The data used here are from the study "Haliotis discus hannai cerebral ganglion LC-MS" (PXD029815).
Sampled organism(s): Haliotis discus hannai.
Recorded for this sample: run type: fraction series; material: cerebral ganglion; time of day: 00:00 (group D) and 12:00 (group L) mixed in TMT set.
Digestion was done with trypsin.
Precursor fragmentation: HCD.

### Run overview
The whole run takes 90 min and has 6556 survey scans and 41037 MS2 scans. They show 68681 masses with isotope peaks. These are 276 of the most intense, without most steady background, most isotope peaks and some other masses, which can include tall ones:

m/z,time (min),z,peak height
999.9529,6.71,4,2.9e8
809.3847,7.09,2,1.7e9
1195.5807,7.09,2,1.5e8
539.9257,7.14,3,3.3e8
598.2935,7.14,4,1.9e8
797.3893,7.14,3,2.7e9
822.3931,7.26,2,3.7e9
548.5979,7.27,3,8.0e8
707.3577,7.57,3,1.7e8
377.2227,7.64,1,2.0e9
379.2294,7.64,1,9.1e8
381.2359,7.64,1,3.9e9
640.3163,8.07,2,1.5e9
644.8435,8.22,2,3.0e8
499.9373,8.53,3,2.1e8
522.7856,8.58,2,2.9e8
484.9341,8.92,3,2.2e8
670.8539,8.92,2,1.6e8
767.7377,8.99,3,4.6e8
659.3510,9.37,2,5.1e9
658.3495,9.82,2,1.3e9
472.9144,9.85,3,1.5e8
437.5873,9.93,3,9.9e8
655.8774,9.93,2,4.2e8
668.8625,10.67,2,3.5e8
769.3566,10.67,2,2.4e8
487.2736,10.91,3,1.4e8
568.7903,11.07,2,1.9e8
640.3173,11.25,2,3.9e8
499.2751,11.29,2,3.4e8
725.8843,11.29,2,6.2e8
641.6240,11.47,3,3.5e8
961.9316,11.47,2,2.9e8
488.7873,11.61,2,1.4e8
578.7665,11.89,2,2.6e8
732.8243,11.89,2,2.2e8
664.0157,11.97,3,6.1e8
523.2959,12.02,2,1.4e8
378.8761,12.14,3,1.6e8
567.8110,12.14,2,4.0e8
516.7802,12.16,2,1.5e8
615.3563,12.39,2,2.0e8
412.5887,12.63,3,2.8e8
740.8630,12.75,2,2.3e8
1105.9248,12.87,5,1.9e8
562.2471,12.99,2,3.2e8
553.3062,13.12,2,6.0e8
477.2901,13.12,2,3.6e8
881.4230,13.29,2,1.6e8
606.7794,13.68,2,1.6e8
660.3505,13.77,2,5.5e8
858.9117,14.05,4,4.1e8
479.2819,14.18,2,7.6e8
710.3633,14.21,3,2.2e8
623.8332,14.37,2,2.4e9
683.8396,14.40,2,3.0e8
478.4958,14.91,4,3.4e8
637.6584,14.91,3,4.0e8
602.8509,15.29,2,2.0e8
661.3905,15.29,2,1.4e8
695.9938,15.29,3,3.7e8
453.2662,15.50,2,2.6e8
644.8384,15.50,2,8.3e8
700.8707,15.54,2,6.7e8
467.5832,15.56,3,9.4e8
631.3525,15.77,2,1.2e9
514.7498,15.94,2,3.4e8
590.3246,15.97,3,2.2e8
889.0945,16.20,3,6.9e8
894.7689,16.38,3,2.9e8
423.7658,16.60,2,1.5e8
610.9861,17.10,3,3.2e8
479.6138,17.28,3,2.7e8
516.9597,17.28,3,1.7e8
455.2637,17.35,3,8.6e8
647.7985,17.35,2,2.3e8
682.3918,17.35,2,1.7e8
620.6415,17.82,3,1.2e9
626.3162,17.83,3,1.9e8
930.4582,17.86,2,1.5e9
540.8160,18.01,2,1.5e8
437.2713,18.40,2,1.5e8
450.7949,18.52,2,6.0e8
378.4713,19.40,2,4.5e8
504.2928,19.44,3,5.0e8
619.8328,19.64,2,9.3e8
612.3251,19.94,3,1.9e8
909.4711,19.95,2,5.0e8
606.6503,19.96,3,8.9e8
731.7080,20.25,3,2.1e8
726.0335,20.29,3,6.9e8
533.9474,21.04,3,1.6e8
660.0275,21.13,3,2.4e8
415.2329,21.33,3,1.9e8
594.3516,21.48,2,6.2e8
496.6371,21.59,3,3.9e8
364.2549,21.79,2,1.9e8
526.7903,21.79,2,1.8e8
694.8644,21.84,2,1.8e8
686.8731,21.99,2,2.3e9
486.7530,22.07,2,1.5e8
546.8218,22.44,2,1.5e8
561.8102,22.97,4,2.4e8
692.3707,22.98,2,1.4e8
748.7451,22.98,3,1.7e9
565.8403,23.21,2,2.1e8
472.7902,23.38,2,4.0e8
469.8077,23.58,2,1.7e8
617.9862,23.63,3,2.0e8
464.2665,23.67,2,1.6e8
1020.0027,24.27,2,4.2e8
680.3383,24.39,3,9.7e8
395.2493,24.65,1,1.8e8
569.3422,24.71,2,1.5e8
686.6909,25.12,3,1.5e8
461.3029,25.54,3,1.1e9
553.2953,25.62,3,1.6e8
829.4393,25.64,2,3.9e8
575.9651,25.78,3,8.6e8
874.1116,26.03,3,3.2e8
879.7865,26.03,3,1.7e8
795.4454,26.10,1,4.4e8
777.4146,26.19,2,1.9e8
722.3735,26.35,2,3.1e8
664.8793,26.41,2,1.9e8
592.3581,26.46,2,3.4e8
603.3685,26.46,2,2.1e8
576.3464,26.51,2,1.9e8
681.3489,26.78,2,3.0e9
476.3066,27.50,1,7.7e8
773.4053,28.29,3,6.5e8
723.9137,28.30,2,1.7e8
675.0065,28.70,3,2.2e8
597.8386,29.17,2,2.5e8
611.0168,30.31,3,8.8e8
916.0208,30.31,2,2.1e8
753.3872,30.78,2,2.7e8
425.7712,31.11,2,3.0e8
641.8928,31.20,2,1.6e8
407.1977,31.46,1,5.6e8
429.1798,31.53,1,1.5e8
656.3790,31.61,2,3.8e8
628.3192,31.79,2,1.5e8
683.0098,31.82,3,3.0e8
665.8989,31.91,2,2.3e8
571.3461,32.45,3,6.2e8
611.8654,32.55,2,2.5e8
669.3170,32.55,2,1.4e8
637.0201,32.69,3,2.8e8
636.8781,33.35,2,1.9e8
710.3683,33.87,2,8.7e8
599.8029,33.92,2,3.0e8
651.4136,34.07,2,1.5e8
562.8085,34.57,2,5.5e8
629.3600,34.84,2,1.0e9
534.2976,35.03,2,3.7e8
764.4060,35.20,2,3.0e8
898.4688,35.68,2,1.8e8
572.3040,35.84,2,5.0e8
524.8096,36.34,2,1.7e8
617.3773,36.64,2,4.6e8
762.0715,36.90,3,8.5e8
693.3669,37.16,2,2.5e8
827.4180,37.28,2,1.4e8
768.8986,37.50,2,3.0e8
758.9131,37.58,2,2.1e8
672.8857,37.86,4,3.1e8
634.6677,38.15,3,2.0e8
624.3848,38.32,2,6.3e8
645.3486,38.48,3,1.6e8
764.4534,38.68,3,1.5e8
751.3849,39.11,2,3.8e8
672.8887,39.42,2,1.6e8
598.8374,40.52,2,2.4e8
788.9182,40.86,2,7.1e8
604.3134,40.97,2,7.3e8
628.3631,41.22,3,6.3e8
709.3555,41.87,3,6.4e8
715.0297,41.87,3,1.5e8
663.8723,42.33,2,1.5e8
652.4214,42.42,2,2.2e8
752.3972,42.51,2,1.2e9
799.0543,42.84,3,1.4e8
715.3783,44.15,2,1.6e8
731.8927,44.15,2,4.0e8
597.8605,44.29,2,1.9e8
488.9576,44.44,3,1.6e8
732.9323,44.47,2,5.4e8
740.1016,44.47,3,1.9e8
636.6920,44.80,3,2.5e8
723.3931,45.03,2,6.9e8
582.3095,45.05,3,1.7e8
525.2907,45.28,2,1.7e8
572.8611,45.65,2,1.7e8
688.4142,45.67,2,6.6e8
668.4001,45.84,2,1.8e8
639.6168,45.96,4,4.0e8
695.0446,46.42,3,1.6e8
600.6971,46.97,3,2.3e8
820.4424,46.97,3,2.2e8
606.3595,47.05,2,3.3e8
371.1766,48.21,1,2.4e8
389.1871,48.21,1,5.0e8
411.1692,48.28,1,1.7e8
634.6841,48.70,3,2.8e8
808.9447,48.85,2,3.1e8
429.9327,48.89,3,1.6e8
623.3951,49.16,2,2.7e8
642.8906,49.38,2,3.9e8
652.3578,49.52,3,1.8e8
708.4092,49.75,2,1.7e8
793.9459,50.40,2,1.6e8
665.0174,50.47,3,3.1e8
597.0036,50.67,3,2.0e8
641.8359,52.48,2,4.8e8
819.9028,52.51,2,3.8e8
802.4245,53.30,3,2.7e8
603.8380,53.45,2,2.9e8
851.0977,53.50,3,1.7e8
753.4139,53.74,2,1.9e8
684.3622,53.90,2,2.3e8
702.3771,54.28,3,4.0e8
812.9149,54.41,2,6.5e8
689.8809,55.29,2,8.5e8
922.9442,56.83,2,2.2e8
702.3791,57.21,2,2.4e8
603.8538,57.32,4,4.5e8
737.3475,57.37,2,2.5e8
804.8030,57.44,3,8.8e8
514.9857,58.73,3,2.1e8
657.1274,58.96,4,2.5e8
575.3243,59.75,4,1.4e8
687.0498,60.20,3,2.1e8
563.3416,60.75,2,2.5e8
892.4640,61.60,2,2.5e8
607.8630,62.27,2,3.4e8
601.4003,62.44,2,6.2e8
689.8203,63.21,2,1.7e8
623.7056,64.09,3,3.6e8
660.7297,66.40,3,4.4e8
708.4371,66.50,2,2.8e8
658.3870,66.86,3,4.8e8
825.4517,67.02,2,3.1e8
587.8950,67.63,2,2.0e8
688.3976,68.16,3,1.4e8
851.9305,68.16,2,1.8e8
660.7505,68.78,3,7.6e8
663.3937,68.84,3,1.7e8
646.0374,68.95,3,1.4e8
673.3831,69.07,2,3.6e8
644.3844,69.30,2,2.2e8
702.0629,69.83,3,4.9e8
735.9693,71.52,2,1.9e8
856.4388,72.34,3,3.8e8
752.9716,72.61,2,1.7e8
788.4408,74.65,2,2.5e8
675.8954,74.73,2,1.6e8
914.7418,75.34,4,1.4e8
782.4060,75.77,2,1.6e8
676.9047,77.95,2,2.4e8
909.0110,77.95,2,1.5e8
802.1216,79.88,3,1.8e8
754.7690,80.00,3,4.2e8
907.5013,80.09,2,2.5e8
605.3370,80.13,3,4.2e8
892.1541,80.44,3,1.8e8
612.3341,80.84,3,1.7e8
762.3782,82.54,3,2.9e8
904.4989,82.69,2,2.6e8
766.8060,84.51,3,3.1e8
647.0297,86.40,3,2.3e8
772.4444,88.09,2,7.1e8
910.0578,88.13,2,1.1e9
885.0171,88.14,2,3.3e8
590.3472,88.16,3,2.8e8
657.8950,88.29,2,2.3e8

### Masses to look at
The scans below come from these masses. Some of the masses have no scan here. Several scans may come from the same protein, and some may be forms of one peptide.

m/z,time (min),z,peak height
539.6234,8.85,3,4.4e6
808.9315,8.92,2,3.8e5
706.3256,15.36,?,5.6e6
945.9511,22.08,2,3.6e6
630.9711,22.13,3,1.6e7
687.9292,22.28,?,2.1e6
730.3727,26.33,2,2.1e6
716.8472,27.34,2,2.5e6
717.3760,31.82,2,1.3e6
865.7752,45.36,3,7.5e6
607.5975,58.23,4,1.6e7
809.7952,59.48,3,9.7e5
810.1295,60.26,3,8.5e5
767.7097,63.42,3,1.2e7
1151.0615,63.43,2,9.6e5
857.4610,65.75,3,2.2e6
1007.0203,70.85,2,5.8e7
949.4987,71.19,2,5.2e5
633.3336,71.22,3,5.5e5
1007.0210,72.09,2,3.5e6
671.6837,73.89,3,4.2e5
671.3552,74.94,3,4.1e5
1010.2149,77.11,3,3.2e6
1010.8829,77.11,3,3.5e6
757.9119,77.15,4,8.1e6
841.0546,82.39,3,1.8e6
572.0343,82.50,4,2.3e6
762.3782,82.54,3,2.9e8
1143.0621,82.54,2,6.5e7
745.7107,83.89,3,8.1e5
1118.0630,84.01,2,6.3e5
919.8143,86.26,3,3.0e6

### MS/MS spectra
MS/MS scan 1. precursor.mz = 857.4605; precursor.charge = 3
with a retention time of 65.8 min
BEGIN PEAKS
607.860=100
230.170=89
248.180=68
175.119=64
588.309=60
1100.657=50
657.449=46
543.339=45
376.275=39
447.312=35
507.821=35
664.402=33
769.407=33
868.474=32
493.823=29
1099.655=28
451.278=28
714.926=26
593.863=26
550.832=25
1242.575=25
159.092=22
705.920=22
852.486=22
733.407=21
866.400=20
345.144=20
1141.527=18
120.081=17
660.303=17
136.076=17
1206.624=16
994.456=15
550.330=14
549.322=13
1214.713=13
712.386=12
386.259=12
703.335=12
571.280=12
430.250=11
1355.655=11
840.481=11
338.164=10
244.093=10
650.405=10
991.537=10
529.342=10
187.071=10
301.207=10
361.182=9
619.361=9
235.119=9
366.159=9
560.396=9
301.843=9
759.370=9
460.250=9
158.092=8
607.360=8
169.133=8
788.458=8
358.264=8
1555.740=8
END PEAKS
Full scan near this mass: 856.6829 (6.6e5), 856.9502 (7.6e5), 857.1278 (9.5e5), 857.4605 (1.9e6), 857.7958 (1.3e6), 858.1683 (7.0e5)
Plausible peptides:
  (tmt)-AEK(tmt)NLAEITFQYDQVADR via the M+1 peak [confident, 99%]
Protein: Paramyosin (A0A286QYA2, Haliotis discus)
What each peak is:
120.081  imm. F
136.076  imm. Y
158.092  y1-NH3
175.119  y1
187.071  int(AD)
230.170  whole tag
244.093  int(DQ)
301.207  b1
361.182  y3
430.250  b2
451.278  b4++
460.250  y4
507.821  b5++
543.339  b6++
571.280  y5-NH3
588.309  y5
607.860  b7++
664.402  b8++
703.335  y6
705.920  b9-H2O++
714.926  b9++
788.458  b10++
852.486  b11++
866.400  y7
991.537  b13++
994.456  y8
1141.527  y9
1214.713  b7
1242.575  y10
1355.655  y11
1555.740  y13

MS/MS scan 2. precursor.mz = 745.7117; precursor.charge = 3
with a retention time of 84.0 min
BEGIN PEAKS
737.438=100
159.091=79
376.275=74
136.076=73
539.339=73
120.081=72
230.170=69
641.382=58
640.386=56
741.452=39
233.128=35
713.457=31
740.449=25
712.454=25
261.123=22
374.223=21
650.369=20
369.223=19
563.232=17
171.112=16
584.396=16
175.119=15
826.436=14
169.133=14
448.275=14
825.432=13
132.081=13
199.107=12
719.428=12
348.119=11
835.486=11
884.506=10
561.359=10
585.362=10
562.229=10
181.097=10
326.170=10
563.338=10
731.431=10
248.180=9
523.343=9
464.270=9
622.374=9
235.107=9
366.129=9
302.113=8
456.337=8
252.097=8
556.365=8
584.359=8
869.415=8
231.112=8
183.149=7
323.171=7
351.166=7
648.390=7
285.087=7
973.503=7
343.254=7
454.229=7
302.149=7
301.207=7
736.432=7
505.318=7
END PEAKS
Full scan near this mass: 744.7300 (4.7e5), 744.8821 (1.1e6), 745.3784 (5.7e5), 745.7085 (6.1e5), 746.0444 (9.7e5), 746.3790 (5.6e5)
Plausible peptides:
  NGPVEAAFTVYSDFPTYK(tmt) [probable, 90%]
Protein: Cathepsin B-like cysteine proteinase (R4JJT1, Haliotis discus)
What each peak is:
120.081  imm. F
136.076  imm. Y
230.170  whole tag
252.097  b3-NH3
326.170  int(PVE)
348.119  int(YSD-H2O)
351.166  b4-NH3
366.129  int(YSD)
369.223  y4++
376.275  y1
539.339  y2
622.374  y3-H2O
640.386  y3
719.428  y4-H2O
737.438  y4
869.415  b9-H2O
884.506  y5

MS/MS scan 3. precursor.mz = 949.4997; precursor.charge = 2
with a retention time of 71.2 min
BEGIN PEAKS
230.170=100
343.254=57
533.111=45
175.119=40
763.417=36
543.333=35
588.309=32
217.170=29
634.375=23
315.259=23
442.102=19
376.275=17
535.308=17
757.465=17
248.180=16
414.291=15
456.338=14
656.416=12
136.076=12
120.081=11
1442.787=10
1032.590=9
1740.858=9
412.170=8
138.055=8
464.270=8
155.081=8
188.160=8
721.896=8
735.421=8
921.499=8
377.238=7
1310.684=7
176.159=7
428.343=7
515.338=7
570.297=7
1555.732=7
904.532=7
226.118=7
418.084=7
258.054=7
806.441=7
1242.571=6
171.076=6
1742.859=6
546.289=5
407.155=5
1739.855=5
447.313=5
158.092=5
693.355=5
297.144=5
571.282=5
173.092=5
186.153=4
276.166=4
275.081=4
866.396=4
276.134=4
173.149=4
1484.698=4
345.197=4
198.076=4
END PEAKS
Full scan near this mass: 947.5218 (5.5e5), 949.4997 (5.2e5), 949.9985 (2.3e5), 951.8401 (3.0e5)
Plausible peptides:
  (tmt)-LAEITFQYDQVADR [confident, 99%]
Protein: Paramyosin (A0A286QYA2, Haliotis discus)
What each peak is:
120.081  imm. F
136.076  imm. Y
158.092  y1-NH3
175.119  y1
230.170  whole tag
315.259  a1
343.254  b1
407.155  int(QYD)
414.291  b2
515.338  a3
543.333  b3
570.297  y5-H2O
571.282  y5-NH3
588.309  y5
656.416  b4
757.465  b5
866.396  y7
904.532  b6
1032.590  b7
1242.571  y10
1310.684  b9
1484.698  y12
1555.732  y13

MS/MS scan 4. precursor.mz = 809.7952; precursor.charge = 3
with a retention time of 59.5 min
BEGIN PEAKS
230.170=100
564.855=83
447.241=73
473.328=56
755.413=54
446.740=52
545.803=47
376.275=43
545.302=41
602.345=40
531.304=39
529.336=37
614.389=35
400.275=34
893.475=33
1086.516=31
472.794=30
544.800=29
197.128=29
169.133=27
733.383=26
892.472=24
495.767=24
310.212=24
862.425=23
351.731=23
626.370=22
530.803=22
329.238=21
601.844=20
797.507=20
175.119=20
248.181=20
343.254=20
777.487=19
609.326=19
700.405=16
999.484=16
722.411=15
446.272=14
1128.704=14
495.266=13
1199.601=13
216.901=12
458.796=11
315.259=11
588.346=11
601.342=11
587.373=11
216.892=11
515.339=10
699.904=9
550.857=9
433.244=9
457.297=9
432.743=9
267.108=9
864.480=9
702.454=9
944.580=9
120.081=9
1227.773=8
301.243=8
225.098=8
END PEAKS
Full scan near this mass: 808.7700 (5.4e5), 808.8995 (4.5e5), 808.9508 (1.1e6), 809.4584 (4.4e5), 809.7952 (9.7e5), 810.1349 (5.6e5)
Plausible peptides:
  (tmt)-K(tmt)DLELAVISHESAEASLR via the M+1 peak [confident, 99%]
Protein: Paramyosin (A0A286QYA2, Haliotis discus)
What each peak is:
175.119  y1
230.170  whole tag
351.731  b2++
446.272  y4
472.794  b4++
529.336  b5++
564.855  b6++
614.389  b7++
702.454  b2
733.383  y7
862.425  y8
944.580  b4
999.484  y9
1086.516  y10
1128.704  b6
1199.601  y11
1227.773  b7

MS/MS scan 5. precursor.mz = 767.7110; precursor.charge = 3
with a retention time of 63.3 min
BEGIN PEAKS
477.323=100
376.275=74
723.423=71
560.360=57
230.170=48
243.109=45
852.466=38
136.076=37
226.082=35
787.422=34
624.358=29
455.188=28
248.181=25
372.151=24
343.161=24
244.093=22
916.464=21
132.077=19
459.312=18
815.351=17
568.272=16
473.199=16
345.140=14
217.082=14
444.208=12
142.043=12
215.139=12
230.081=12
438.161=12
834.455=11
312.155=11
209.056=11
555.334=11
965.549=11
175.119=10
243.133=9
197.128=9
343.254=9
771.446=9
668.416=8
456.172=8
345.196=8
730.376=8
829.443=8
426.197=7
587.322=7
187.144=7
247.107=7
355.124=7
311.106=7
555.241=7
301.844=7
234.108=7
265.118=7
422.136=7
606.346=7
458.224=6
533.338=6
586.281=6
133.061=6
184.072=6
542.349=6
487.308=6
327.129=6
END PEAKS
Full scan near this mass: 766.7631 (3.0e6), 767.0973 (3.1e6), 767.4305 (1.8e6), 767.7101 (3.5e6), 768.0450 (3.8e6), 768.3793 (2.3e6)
Plausible peptides:
  NQETINDLTDQLEYM(ox)TK(tmt) [confident, 99%]
Protein: Paramyosin (A0A286QYA2, Haliotis discus)
What each peak is:
136.076  imm. Y
187.144  int(TI-CO)
197.128  int(TI-H2O)
215.139  int(TI)
217.082  int(TD)
226.082  b2-NH3
230.170  whole tag
243.109  b2
243.133  int(LE)
244.093  int(DQ)
311.106  int(YM(ox))
327.129  int(TDQ-H2O)
343.161  int(IND)
345.140  int(TDQ)
355.124  b3-NH3
372.151  b3
376.275  y1
444.208  int(TIND)
455.188  b4-H2O
456.172  b4-NH3
458.224  int(ETIN)
459.312  y2-H2O
473.199  b4
477.323  y2
560.360  y3-CH4SO
568.272  b5-H2O
586.281  b5
606.346  y3-H2O
624.358  y3
723.423  y4-CH4SO
787.422  y4
815.351  b7
852.466  y5-CH4SO
916.464  y5
965.549  y6-CH4SO

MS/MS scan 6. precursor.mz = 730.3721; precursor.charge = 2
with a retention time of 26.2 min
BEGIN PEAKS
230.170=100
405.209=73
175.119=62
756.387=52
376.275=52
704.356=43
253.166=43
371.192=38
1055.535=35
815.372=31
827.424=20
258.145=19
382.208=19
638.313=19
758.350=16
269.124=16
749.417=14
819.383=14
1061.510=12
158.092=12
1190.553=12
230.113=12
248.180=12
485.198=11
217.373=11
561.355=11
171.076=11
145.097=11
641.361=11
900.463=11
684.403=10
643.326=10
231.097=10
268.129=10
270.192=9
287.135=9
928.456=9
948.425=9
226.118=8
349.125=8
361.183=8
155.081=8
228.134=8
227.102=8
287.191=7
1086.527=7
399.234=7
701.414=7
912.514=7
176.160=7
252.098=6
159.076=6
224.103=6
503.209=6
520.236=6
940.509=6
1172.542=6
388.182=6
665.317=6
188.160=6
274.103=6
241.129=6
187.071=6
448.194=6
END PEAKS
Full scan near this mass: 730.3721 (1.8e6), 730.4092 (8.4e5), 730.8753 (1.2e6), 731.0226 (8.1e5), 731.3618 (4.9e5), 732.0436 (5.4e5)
Plausible peptides:
  IRELEDALDTER [confident, 99%]
Protein: Paramyosin (A0A286QYA2, Haliotis discus)
What each peak is:
158.092  y1-NH3
159.076  int(DA-CO)
175.119  y1
187.071  int(DA)
231.097  int(TE)
253.166  b2-NH3
270.192  b2
287.135  y2-NH3
382.208  b3-NH3
388.182  y3-NH3
399.234  b3
405.209  y3
503.209  y4-NH3
520.236  y4
641.361  b5
665.317  y11-NH3++
704.356  y6
756.387  b6
819.383  y7
827.424  b7
912.514  a8
940.509  b8
948.425  y8
1055.535  b9
1061.510  y9
1172.542  y10-H2O
1190.553  y10

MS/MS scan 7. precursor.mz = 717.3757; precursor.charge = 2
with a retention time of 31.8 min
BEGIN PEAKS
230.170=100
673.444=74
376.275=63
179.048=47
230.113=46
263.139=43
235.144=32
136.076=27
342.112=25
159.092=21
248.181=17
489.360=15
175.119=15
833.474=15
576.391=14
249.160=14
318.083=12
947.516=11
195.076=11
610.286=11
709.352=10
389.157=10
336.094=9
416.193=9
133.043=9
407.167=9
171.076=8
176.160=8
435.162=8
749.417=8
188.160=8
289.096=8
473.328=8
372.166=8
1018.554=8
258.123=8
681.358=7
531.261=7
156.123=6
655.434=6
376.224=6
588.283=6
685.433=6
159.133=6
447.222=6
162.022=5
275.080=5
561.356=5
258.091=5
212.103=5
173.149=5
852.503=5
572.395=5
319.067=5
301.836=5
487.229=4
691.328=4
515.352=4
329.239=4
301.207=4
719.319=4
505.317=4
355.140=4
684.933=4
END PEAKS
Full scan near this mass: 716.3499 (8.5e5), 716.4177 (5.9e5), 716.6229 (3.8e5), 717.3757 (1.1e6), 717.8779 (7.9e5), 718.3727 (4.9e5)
Plausible peptides:
  TQWANC(cam)PSLK(tmt) [confident, 99%]
Protein: Cathepsin B-like cysteine proteinase (R4JJT1, Haliotis discus)
What each peak is:
133.043  imm. C(cam)
159.092  imm. W
212.103  b2-H2O
230.113  b2
230.170  whole tag
372.166  int(WAN)
376.275  y1
416.193  b3
487.229  b4
489.360  y2
576.391  y3
655.434  y4-H2O
673.444  y4
833.474  y5
947.516  y6
1018.554  y7

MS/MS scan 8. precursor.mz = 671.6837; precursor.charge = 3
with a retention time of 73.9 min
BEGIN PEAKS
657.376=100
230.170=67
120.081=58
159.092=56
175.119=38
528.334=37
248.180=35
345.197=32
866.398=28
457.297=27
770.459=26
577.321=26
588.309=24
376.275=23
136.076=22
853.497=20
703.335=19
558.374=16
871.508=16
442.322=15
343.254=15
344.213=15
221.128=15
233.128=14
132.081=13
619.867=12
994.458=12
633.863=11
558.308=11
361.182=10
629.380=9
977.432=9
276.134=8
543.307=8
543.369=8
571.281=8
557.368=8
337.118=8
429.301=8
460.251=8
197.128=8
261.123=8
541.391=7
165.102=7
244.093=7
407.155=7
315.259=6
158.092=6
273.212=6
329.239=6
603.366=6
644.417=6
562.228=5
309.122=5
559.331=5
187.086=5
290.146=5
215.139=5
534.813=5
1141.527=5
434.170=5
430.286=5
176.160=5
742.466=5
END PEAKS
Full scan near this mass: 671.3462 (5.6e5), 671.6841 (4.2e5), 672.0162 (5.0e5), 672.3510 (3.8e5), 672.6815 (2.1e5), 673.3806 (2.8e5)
Plausible peptides:
  (tmt)-NLAEITFQYDQVADR via the M+1 peak [confident, 99%]
Protein: Paramyosin (A0A286QYA2, Haliotis discus)
What each peak is:
120.081  imm. F
136.076  imm. Y
158.092  y1-NH3
175.119  y1
197.128  int(IT-H2O)
215.139  int(IT)
230.170  whole tag
244.093  int(DQ)
276.134  int(FQ)
290.146  y2
344.213  b1
361.182  y3
407.155  int(QYD)
429.301  a2
457.297  b2
460.251  y4
528.334  b3
571.281  y5-NH3
588.309  y5
629.380  a4
657.376  b4
703.335  y6
742.466  a5
770.459  b5
853.497  b6-H2O
866.398  y7
871.508  b6
977.432  y8-NH3
994.458  y8
1141.527  y9

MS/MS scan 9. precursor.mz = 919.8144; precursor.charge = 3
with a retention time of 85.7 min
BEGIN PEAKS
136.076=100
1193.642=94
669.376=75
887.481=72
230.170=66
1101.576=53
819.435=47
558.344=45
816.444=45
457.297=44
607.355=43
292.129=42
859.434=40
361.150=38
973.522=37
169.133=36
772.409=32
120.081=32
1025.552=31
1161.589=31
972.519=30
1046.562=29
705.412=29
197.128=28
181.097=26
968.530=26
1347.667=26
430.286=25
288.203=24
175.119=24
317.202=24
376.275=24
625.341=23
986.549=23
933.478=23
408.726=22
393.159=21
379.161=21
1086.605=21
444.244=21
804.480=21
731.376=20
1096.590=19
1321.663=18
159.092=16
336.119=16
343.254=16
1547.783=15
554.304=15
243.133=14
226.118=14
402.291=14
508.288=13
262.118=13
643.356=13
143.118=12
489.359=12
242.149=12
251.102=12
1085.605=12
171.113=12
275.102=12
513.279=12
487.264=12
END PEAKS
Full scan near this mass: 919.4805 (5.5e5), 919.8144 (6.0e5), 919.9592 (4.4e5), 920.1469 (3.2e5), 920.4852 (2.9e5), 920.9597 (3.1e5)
Plausible peptides:
  (tmt)-LNPDFAVDYGLEPAGPVFAHEIR via the M+1 peak [confident, 99%]
Protein: Methanethiol oxidase (D2JPI4, Haliotis discus)
What each peak is:
120.081  imm. F
136.076  imm. Y
143.118  int(AV-CO)
169.133  int(PV-CO)
171.113  int(AV)
175.119  y1
197.128  int(PV)
226.118  int(PAG)
230.170  whole tag
243.133  int(LE)
288.203  y2
336.119  int(DYG)
343.254  b1
457.297  b2
513.279  y9++
554.304  y4
625.341  y5
669.376  b4
772.409  y6
816.444  b5
887.481  b6
968.530  y8
986.549  b7
1025.552  y9
1096.590  y10
1101.576  b8
1161.589  b20-H2O++
1193.642  y11
1321.663  b10

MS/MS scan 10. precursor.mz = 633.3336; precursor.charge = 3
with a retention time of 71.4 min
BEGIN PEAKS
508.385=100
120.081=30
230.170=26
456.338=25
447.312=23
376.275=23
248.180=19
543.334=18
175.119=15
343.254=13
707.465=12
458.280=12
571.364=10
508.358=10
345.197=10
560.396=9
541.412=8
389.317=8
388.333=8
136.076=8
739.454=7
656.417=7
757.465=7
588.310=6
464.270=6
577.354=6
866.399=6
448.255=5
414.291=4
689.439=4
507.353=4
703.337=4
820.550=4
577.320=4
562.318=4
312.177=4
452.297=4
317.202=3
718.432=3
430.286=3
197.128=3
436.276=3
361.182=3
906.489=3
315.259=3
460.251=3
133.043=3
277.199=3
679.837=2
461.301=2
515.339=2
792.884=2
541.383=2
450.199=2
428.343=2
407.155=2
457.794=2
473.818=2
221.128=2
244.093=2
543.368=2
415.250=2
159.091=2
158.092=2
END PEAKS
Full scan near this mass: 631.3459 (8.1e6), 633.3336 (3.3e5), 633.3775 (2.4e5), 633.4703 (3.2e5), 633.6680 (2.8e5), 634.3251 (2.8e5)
Same neutral mass as scan 3, in a different charge state and at about the same time. Shared peaks include scan 3's b1, b2, b3, b4, b5, y1, y5 and y7.
Plausible peptides:
  (tmt)-LAEITFQYDQVADR [confident, 99%]
Protein: Paramyosin (A0A286QYA2, Haliotis discus)
What each peak is:
120.081  imm. F
136.076  imm. Y
158.092  y1-NH3
175.119  y1
230.170  whole tag
315.259  a1
343.254  b1
361.182  y3
407.155  int(QYD)
414.291  b2
460.251  y4
515.339  a3
543.334  b3
588.310  y5
656.417  b4
703.337  y6
739.454  b5-H2O
757.465  b5
866.399  y7

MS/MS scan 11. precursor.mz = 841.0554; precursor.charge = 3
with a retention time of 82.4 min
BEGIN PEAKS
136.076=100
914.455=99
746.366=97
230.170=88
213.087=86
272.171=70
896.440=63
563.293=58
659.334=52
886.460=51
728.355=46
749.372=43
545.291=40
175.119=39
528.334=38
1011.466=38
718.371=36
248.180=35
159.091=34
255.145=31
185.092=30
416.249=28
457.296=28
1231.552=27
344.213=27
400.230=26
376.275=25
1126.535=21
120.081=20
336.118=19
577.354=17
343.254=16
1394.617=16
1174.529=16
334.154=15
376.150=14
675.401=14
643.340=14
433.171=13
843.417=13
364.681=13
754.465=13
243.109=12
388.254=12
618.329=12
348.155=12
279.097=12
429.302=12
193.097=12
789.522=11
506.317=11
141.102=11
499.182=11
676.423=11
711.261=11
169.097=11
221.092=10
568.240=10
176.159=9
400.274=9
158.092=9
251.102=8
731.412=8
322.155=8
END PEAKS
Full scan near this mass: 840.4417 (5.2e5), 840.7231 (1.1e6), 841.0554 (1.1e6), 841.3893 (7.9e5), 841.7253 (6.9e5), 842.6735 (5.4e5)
Plausible peptides:
  (tmt)-WENSPAPDYGYDFWYQPR via the M+1 peak [confident, 99%]
Protein: Methanethiol oxidase (D2JPI4, Haliotis discus)
What each peak is:
120.081  imm. F
136.076  imm. Y
141.102  int(PA-CO)
158.092  y1-NH3
159.091  imm. W
169.097  int(PA)
175.119  y1
185.092  int(SP)
193.097  int(YG-CO)
213.087  int(PD)
221.092  int(YG)
230.170  whole tag
251.102  int(DY-CO)
255.145  y2-NH3
272.171  y2
279.097  int(DY)
334.154  int(FW)
336.118  int(DYG)
376.150  int(PDY)
388.254  a1
400.230  y3
416.249  b1
433.171  int(PDYG)
499.182  int(DYGY)
545.291  b2
563.293  y4
659.334  b3
711.261  int(PDYGYD)
718.371  a4
728.355  b4-H2O
746.366  b4
749.372  y5
843.417  b5
886.460  a6
896.440  y6
914.455  b6
1011.466  y7
1126.535  b8
1174.529  y8
1231.552  y9
1394.617  y10

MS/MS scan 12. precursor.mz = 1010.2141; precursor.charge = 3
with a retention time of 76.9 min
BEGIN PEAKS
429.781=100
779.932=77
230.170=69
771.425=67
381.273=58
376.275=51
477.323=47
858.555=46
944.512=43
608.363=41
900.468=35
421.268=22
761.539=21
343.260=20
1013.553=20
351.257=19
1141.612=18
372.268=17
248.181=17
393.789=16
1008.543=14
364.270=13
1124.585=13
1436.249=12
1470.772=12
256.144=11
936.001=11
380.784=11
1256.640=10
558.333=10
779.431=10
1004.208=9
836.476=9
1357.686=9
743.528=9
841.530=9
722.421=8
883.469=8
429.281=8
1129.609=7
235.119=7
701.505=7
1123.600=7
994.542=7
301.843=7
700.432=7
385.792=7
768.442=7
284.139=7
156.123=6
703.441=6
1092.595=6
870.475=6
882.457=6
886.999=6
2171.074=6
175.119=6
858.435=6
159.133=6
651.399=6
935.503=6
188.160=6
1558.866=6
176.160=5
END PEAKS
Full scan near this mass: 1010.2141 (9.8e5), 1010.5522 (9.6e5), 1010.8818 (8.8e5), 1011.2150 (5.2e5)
Plausible peptides:
  (tmt)-K(tmt)RN(deam)QETINDLTDQLEYMTK(tmt) [confident, 99%]
Protein: Paramyosin (A0A286QYA2, Haliotis discus)
What each peak is:
230.170  whole tag
372.268  b2++
376.275  y1
421.268  b3-NH3++
429.781  b3++
477.323  y2
558.333  b5++
608.363  y3
722.421  b8++
743.528  b2
771.425  y4
779.932  b9++
836.476  b10++
841.530  b3-NH3
858.555  b3
882.457  y5-H2O
886.999  b11++
900.468  y5
935.503  b12-H2O++
936.001  b12-NH3++
944.512  b12++
1004.208  p-H2O+++
1008.543  b13++
1013.553  y6
1123.600  y7-H2O
1124.585  y7-NH3
1129.609  b15++
1141.612  y7
1256.640  y8
1357.686  y9
1470.772  y10
1558.866  b9
2171.074  y16

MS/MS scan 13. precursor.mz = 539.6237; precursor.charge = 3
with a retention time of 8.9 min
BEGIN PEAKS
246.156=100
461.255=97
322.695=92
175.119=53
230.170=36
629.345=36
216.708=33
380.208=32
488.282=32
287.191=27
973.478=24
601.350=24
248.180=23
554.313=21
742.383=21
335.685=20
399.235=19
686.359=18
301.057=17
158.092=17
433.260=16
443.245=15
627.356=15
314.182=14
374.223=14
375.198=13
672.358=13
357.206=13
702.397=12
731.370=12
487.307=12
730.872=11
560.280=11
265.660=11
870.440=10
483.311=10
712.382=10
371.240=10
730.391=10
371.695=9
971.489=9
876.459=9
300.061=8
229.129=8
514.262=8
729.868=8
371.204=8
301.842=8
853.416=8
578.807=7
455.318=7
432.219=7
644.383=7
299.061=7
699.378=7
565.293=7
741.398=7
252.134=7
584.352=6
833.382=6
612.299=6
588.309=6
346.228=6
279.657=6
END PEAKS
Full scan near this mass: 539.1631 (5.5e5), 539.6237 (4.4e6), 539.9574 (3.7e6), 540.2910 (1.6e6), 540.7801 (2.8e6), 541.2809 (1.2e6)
Plausible peptides:
  (tmt)-GSSPATQN(deam)RLEAR [confident, 99%]
Protein: Paramyosin (A0A286QYA2, Haliotis discus)
What each peak is:
158.092  y1-NH3
175.119  y1
229.129  y2-NH3
230.170  whole tag
246.156  y2
287.191  b1
314.182  y5-NH3++
322.695  y5++
346.228  a2
371.204  y6-H2O++
371.695  y6-NH3++
374.223  b2
375.198  y3
380.208  y6++
399.235  int(RLE)
433.260  a3
443.245  b3-H2O
461.255  b3
488.282  y4
514.262  int(N(deam)RLE)
565.293  b9++
578.807  y10++
601.350  a5
627.356  y5-NH3
629.345  b5
644.383  y5
686.359  b11++
702.397  a6
712.382  b6-H2O
730.391  b6
741.398  y6-H2O
742.383  y6-NH3
870.440  y7-NH3
971.489  y8-NH3
973.478  b8

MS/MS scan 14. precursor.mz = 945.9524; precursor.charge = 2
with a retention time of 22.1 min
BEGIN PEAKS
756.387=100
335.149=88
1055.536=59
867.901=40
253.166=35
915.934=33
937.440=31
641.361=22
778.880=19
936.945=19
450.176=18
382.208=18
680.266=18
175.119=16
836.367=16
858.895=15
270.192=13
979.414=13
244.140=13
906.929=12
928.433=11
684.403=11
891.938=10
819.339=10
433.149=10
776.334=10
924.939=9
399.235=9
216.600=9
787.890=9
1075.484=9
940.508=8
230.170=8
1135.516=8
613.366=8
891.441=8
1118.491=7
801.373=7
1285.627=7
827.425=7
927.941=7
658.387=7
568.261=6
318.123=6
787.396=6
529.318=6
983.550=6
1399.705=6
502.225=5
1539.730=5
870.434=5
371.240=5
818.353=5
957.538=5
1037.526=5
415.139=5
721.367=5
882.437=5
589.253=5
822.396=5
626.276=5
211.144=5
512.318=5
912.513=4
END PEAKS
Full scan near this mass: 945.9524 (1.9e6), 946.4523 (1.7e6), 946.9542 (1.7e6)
Against scan 6, this peptide measures about 431.16 Da heavier. The peaks in common include scan 6's b2, b3, b5, b6, b7, b8, b9 and y1. Shifted by that mass: scan 6's y3 to 836.367 (y6 here), y6 to 1135.516 (y9 here).
Plausible peptides:
  IRELEDALDTERDC(cam)R [confident, 99%]
Protein: Paramyosin (A0A286QYA2, Haliotis discus)
What each peak is:
175.119  y1
253.166  b2-NH3
270.192  b2
318.123  y2-NH3
335.149  y2
371.240  a3
382.208  b3-NH3
399.235  b3
433.149  y3-NH3
450.176  y3
502.225  int(DTER)
512.318  b4
568.261  y9++
589.253  y4-NH3
613.366  a5
641.361  b5
721.367  b12++
756.387  b6
778.880  b13++
818.353  y6-H2O
819.339  y6-NH3
827.425  b7
836.367  y6
858.895  b14++
912.513  a8
936.945  p-H2O++
937.440  p-NH3++
940.508  b8
1037.526  b9-H2O
1055.536  b9
1118.491  y9-NH3
1135.516  y9
1285.627  b11
1539.730  b13-NH3

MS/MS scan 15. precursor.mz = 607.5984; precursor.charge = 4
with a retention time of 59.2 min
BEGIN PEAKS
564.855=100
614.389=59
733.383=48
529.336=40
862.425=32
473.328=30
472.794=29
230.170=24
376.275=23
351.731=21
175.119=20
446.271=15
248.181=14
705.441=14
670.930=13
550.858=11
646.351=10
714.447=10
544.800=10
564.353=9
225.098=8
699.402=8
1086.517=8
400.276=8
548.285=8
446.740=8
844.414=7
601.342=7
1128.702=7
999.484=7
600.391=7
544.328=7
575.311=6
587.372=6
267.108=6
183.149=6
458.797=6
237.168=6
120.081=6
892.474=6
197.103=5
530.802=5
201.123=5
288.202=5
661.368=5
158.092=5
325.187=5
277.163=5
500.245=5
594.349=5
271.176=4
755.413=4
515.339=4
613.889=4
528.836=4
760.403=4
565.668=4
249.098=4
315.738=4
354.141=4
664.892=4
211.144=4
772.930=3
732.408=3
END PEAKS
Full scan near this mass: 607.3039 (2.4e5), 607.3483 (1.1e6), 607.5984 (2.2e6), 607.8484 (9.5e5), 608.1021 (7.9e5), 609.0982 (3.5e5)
Plausible peptides:
  (tmt)-K(tmt)DLELAVISHESAEASLR via the M+1 peak [confident, 99%]
Protein: Paramyosin (A0A286QYA2, Haliotis discus)
What each peak is:
158.092  y1-NH3
175.119  y1
197.103  int(SH-CO)
201.123  int(IS)
225.098  int(SH)
230.170  whole tag
249.098  int(HE-H2O)
267.108  int(HE)
271.176  y2-NH3
288.202  y2
351.731  b2++
354.141  int(SHE)
446.271  y4
472.794  b4++
500.245  y9++
529.336  b5++
564.855  b6++
575.311  y5
594.349  b12+++
614.389  b7++
646.351  y6
670.930  b8++
705.441  b9-H2O++
714.447  b9++
733.383  y7
844.414  y8-H2O
862.425  y8
999.484  y9
1086.517  y10
1128.702  b6

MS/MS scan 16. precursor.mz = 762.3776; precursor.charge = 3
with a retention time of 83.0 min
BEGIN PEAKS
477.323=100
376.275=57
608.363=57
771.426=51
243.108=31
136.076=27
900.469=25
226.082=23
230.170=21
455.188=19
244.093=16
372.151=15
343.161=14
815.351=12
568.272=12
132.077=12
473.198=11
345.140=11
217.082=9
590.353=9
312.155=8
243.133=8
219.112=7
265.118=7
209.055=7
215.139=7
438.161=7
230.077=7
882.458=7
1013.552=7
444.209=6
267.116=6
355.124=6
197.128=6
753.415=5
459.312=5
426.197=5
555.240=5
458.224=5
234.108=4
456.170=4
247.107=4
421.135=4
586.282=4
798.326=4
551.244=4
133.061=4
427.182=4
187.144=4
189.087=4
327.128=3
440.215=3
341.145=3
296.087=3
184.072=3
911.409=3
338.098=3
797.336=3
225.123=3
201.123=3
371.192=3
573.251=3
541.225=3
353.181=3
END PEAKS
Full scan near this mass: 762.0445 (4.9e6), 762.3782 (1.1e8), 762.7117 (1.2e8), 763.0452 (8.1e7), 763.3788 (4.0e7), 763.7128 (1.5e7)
Relative to scan 5, the neutral mass is about 16.00 Da lighter. The peaks in common include scan 5's b2, b3, b4, b5, b7, y1 and y2. Shifted by that mass: that scan's y3 to 608.363, y4 to 771.426, y5 to 900.469.
Plausible peptides:
  NQETINDLTDQLEYMTK(tmt) [confident, 99%]
Protein: Paramyosin (A0A286QYA2, Haliotis discus)
What each peak is:
136.076  imm. Y
187.144  int(TI-CO)
189.087  int(TD-CO)
197.128  int(TI-H2O)
215.139  int(TI)
217.082  int(TD)
225.123  int(LE-H2O)
226.082  b2-NH3
230.077  int(ND)
230.170  whole tag
243.108  b2
243.133  int(LE)
244.093  int(DQ)
327.128  int(TDQ-H2O)
343.161  int(IND)
345.140  int(TDQ)
353.181  int(QLE-H2O)
355.124  b3-NH3
371.192  int(QLE)
372.151  b3
376.275  y1
444.209  int(TIND)
455.188  b4-H2O
456.170  b4-NH3
458.224  int(ETIN)
459.312  y2-H2O
473.198  b4
477.323  y2
568.272  b5-H2O
586.282  b5
590.353  y3-H2O
608.363  y3
753.415  y4-H2O
771.426  y4
797.336  b7-H2O
798.326  b7-NH3
815.351  b7
882.458  y5-H2O
900.469  y5
911.409  b8-NH3
1013.552  y6

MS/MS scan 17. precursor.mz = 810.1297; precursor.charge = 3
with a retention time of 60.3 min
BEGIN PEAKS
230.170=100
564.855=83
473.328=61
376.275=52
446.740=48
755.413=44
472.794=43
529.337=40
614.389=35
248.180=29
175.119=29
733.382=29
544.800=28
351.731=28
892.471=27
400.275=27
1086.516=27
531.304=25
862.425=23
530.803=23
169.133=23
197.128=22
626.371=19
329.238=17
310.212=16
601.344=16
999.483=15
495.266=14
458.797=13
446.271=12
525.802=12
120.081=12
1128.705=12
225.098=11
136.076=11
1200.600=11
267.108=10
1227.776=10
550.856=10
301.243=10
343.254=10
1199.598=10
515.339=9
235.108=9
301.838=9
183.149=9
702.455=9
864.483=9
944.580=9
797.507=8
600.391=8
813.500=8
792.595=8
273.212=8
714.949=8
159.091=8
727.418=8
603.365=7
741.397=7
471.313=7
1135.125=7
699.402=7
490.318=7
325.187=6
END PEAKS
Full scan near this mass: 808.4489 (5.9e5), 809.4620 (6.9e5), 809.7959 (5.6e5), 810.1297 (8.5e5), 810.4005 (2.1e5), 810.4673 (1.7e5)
Plausible peptides:
  (tmt)-K(tmt)DLELAVISHESAEASLR via the M+2 peak [confident, 99%]
Protein: Paramyosin (A0A286QYA2, Haliotis discus)
What each peak is:
175.119  y1
230.170  whole tag
351.731  b2++
446.271  y4
472.794  b4++
529.337  b5++
564.855  b6++
614.389  b7++
702.455  b2
733.382  y7
862.425  y8
944.580  b4
999.483  y9
1086.516  y10
1128.705  b6
1199.598  y11
1200.600  y11 iso1
1227.776  b7

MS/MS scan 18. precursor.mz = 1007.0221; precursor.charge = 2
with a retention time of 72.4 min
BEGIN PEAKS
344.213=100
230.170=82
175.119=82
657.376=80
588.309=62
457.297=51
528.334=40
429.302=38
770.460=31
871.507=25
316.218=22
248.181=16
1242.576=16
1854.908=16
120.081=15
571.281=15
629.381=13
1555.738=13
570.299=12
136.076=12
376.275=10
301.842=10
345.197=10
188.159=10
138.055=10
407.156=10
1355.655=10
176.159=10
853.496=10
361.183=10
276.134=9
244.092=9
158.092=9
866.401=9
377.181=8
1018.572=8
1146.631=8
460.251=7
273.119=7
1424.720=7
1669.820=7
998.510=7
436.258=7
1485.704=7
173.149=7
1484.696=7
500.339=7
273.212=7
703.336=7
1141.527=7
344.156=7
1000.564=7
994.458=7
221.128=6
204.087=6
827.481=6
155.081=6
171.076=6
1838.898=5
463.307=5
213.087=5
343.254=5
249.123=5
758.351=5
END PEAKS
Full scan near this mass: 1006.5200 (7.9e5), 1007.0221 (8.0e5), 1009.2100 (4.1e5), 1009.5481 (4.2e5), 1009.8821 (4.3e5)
Plausible peptides:
  (tmt)-NLAEITFQYDQVADR via the M+1 peak [confident, 99%]
Protein: Paramyosin (A0A286QYA2, Haliotis discus)
What each peak is:
120.081  imm. F
136.076  imm. Y
158.092  y1-NH3
175.119  y1
221.128  int(TF-CO)
230.170  whole tag
244.092  int(DQ)
249.123  int(TF)
273.119  y2-NH3
276.134  int(FQ)
316.218  a1
344.156  y3-NH3
344.213  b1
361.183  y3
377.181  int(TFQ)
407.156  int(QYD)
429.302  a2
457.297  b2
460.251  y4
500.339  a3
528.334  b3
570.299  y5-H2O
571.281  y5-NH3
588.309  y5
629.381  a4
657.376  b4
703.336  y6
770.460  b5
853.496  b6-H2O
866.401  y7
871.507  b6
994.458  y8
1000.564  b7-H2O
1018.572  b7
1141.527  y9
1146.631  b8
1242.576  y10
1355.655  y11
1424.720  b10
1484.696  y12
1485.704  y12 iso1
1555.738  y13

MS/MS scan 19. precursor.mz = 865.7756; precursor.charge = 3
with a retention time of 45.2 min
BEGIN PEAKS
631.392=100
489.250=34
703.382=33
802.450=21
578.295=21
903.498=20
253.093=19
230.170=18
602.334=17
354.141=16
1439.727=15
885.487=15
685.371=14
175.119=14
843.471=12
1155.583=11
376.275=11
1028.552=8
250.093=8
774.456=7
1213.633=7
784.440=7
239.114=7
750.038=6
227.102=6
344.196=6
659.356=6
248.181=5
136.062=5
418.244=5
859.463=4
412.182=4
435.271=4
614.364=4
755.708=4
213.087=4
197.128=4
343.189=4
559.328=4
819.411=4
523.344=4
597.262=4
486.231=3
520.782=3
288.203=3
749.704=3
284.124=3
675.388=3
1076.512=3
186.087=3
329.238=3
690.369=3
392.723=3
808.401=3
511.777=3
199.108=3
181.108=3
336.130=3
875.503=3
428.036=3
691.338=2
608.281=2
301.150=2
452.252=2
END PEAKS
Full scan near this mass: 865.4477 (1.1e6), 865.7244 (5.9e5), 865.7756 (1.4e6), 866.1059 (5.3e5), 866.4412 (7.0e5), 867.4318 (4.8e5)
Plausible peptides:
  (tmt)-GSDITVTHDPEGQGQPDPVFIR via the M+1 peak [confident, 99%]
Protein: Methanethiol oxidase (D2JPI4, Haliotis discus)
What each peak is:
175.119  y1
186.087  int(GQ)
197.128  int(PV)
199.108  int(PE-CO)
213.087  int(DP)
227.102  int(PE)
230.170  whole tag
239.114  int(TH)
253.093  int(HD)
284.124  int(PEG)
288.203  y2
336.130  int(THD-H2O)
344.196  int(PVF)
354.141  int(THD)
412.182  int(PEGQ)
418.244  y3-NH3
435.271  y3
489.250  b3
511.777  b8-H2O++
520.782  b8++
578.295  b9++
597.262  int(PEGQGQ)
602.334  b4
614.364  y5-NH3
631.392  y5
675.388  a5
685.371  b5-H2O
691.338  b11++
703.382  b5
774.456  a6
784.440  b6-H2O
802.450  b6
843.471  y7
875.503  a7
885.487  b7-H2O
903.498  b7
1028.552  y9
1155.583  b9
1213.633  y11
1439.727  y13

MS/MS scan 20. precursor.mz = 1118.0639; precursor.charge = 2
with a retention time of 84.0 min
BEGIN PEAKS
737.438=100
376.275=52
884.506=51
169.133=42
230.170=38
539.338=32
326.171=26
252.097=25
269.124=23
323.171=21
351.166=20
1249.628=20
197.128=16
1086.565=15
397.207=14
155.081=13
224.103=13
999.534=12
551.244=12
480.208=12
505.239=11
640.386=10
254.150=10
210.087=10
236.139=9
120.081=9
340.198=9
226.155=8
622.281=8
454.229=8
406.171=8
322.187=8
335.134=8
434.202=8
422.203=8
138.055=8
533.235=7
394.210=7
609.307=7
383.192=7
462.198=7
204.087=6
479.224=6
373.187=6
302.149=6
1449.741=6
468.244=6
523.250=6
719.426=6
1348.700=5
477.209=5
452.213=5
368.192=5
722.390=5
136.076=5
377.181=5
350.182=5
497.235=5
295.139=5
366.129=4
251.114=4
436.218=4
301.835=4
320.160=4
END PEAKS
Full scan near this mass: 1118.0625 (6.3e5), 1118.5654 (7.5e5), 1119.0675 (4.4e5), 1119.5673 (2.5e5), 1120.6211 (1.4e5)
The same neutral mass as scan 2, in a different charge state and at about the same time. Shared peaks include scan 2's y1, y2, y3, y4 and y5.
Plausible peptides:
  NGPVEAAFTVYSDFPTYK(tmt) [confident, 99%]
Protein: Cathepsin B-like cysteine proteinase (R4JJT1, Haliotis discus)
What each peak is:
120.081  imm. F
136.076  imm. Y
155.081  int(GP)
169.133  int(PV-CO)
197.128  int(PV)
230.170  whole tag
251.114  b3-H2O
252.097  b3-NH3
254.150  int(GPV)
269.124  b3
302.149  int(AFT-H2O)
320.160  int(AFT)
326.171  int(PVE)
340.198  a4
350.182  b4-H2O
351.166  b4-NH3
366.129  int(YSD)
368.192  b4
376.275  y1
383.192  int(GPVE)
397.207  int(PVEA)
468.244  int(PVEAA)
479.224  b5-H2O
480.208  b5-NH3
497.235  b5
539.338  y2
551.244  b6-NH3
622.281  b7-NH3
640.386  y3
719.426  y4-H2O
737.438  y4
884.506  y5
999.534  y6
1086.565  y7
1249.628  y8
1348.700  y9
1449.741  y10

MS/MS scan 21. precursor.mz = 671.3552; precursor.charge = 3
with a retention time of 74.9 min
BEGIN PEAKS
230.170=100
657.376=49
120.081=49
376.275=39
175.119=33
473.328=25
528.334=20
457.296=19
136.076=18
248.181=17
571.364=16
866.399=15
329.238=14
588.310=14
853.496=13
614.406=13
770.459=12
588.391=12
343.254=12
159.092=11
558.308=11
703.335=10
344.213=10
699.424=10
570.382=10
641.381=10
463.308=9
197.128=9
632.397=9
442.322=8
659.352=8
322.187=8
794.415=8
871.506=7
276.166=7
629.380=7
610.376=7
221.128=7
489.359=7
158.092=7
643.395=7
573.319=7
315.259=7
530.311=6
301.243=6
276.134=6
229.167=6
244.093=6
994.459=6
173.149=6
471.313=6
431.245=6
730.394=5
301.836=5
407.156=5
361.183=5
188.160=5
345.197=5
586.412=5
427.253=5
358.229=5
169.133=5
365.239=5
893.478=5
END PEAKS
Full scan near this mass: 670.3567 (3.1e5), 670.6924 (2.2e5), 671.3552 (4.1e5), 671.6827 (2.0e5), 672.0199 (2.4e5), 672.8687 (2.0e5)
Against scan 3, the neutral mass is about 114.06 Da heavier. Shared peaks include scan 3's y1, y5 and y7. Shifted by that mass: that scan's b3 to 657.376 (b4 here), b4 to 770.459 (b5 here), b5 to 871.506 (b6 here).
Plausible peptides:
  (tmt)-NLAEITFQYDQVADR [probable, 90%]
Protein: Paramyosin (A0A286QYA2, Haliotis discus)
What each peak is:
120.081  imm. F
136.076  imm. Y
158.092  y1-NH3
175.119  y1
230.170  whole tag
344.213  b1
361.183  y3
407.156  int(QYD)
427.253  int(LAEI)
457.296  b2
528.334  b3
588.310  y5
629.380  a4
657.376  b4
703.335  y6
770.459  b5
853.496  b6-H2O
866.399  y7
871.506  b6
994.459  y8

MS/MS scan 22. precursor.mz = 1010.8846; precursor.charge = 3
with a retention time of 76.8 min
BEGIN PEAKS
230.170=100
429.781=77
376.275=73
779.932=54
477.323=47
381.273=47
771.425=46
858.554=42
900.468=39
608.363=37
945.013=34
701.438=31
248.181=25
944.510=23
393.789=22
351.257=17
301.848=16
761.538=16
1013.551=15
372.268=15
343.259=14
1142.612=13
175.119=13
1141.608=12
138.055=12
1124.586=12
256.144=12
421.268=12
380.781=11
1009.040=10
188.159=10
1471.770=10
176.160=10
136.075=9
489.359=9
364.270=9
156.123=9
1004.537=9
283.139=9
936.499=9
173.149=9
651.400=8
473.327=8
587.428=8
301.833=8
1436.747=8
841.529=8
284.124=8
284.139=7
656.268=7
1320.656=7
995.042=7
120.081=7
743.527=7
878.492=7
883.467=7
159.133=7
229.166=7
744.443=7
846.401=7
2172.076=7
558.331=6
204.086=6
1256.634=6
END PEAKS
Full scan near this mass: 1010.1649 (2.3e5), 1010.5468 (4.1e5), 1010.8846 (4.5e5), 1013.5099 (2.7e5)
Plausible peptides:
  (tmt)-K(tmt)RN(deam)QETINDLTDQLEYMTK(tmt) via the M+2 peak [probable, 90%]
Protein: Paramyosin (A0A286QYA2, Haliotis discus)
What each peak is:
136.075  imm. Y
230.170  whole tag
372.268  b2++
376.275  y1
421.268  b3-NH3++
429.781  b3++
477.323  y2
558.331  b5++
587.428  b1
608.363  y3
743.527  b2
771.425  y4
779.932  b9++
841.529  b3-NH3
858.554  b3
878.492  b11-NH3++
900.468  y5
944.510  b12++
945.013  b12++ iso1
1004.537  p-NH3+++
1013.551  y6
1124.586  y7-NH3
1141.608  y7
1142.612  y7 iso1
1256.634  y8

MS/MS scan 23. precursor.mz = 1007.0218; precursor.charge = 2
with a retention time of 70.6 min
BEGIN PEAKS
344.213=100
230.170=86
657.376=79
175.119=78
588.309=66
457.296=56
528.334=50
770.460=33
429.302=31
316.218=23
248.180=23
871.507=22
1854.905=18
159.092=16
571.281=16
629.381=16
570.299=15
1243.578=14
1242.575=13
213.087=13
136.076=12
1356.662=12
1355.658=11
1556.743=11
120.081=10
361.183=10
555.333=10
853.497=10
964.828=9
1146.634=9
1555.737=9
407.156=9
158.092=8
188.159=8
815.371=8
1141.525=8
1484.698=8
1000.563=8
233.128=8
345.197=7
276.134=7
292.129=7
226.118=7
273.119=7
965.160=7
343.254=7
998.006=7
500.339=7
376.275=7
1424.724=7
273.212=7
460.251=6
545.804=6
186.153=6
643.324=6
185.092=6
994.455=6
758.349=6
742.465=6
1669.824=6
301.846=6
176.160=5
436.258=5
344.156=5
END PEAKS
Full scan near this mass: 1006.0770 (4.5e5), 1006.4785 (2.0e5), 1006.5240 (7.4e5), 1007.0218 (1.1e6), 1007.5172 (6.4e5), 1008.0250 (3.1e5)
Plausible peptides:
  (tmt)-NLAEITFQYDQVADR via the M+1 peak [confident, 99%]
Protein: Paramyosin (A0A286QYA2, Haliotis discus)
What each peak is:
120.081  imm. F
136.076  imm. Y
158.092  y1-NH3
175.119  y1
230.170  whole tag
273.119  y2-NH3
276.134  int(FQ)
292.129  int(QY)
316.218  a1
344.156  y3-NH3
344.213  b1
361.183  y3
407.156  int(QYD)
429.302  a2
457.296  b2
460.251  y4
500.339  a3
528.334  b3
570.299  y5-H2O
571.281  y5-NH3
588.309  y5
629.381  a4
657.376  b4
742.465  a5
770.460  b5
853.497  b6-H2O
871.507  b6
994.455  y8
998.006  p-NH3++
1000.563  b7-H2O
1141.525  y9
1146.634  b8
1242.575  y10
1243.578  y10 iso1
1355.658  y11
1356.662  y11 iso1
1424.724  b10
1484.698  y12
1555.737  y13
1556.743  y13 iso1

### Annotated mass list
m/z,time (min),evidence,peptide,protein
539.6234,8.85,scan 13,(tmt)-GSSPATQN(deam)RLEAR,Paramyosin (A0A286QYA2)
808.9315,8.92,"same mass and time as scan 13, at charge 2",(tmt)-GSSPATQN(deam)RLEAR,Paramyosin (A0A286QYA2)
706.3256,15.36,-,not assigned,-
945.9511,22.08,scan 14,IRELEDALDTERDC(cam)R,Paramyosin (A0A286QYA2)
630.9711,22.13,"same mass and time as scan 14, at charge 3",IRELEDALDTERDC(cam)R,Paramyosin (A0A286QYA2)
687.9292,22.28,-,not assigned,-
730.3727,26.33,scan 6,IRELEDALDTER,Paramyosin (A0A286QYA2)
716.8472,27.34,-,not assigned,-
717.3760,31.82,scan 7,TQWANC(cam)PSLK(tmt),Cathepsin B-like cysteine proteinase (R4JJT1)
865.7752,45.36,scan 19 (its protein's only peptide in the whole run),(tmt)-GSDITVTHDPEGQGQPDPVFIR via the M+1 peak,Methanethiol oxidase (D2JPI4) (rests on one peptide)
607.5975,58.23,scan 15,(tmt)-K(tmt)DLELAVISHESAEASLR via the M+1 peak,Paramyosin (A0A286QYA2)
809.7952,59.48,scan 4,(tmt)-K(tmt)DLELAVISHESAEASLR via the M+1 peak,Paramyosin (A0A286QYA2)
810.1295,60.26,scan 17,(tmt)-K(tmt)DLELAVISHESAEASLR via the M+2 peak,Paramyosin (A0A286QYA2)
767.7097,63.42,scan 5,NQETINDLTDQLEYM(ox)TK(tmt),Paramyosin (A0A286QYA2)
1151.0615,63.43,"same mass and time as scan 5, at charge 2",NQETINDLTDQLEYM(ox)TK(tmt),Paramyosin (A0A286QYA2)
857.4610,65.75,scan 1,(tmt)-AEK(tmt)NLAEITFQYDQVADR via the M+1 peak,Paramyosin (A0A286QYA2)
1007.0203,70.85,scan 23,(tmt)-NLAEITFQYDQVADR via the M+1 peak,Paramyosin (A0A286QYA2)
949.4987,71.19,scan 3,(tmt)-LAEITFQYDQVADR,Paramyosin (A0A286QYA2)
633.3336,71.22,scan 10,(tmt)-LAEITFQYDQVADR,Paramyosin (A0A286QYA2)
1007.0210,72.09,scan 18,(tmt)-NLAEITFQYDQVADR via the M+1 peak,Paramyosin (A0A286QYA2)
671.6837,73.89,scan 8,(tmt)-NLAEITFQYDQVADR via the M+1 peak,Paramyosin (A0A286QYA2)
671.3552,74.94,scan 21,(tmt)-NLAEITFQYDQVADR,Paramyosin (A0A286QYA2)
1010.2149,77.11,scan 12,(tmt)-K(tmt)RN(deam)QETINDLTDQLEYMTK(tmt),Paramyosin (A0A286QYA2)
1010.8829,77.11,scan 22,(tmt)-K(tmt)RN(deam)QETINDLTDQLEYMTK(tmt) via the M+2 peak,Paramyosin (A0A286QYA2)
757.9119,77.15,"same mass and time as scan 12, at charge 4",(tmt)-K(tmt)RN(deam)QETINDLTDQLEYMTK(tmt),Paramyosin (A0A286QYA2)
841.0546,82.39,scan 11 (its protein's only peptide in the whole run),(tmt)-WENSPAPDYGYDFWYQPR via the M+1 peak,Methanethiol oxidase (D2JPI4) (rests on one peptide)
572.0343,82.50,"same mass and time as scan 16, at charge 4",NQETINDLTDQLEYMTK(tmt),Paramyosin (A0A286QYA2)
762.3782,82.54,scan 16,NQETINDLTDQLEYMTK(tmt),Paramyosin (A0A286QYA2)
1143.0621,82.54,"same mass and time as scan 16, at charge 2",NQETINDLTDQLEYMTK(tmt),Paramyosin (A0A286QYA2)
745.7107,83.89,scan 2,NGPVEAAFTVYSDFPTYK(tmt),Cathepsin B-like cysteine proteinase (R4JJT1)
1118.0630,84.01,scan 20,NGPVEAAFTVYSDFPTYK(tmt),Cathepsin B-like cysteine proteinase (R4JJT1)
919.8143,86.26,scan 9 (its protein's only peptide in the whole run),(tmt)-LNPDFAVDYGLEPAGPVFAHEIR via the M+1 peak,Methanethiol oxidase (D2JPI4) (rests on one peptide)

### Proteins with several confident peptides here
- Scans 1, 3, 4, 5, 6, 8, 10, 12, 13, 14, 15, 16, 17, 18, 21, 22 and 23: 9 peptides of Paramyosin (A0A286QYA2, Haliotis discus). These scans cover residues 24-51, 54-71 and 98-134 of its 860 residues.
- Scans 2, 7 and 20: 2 peptides of Cathepsin B-like cysteine proteinase (R4JJT1, Haliotis discus). These scans cover residues 94-103 and 250-267 of its 336 residues.
- Scans 9, 11 and 19: 3 peptides of Methanethiol oxidase (D2JPI4, Haliotis discus). These scans cover residues 202-219, 383-404 and 463-485 of its 497 residues.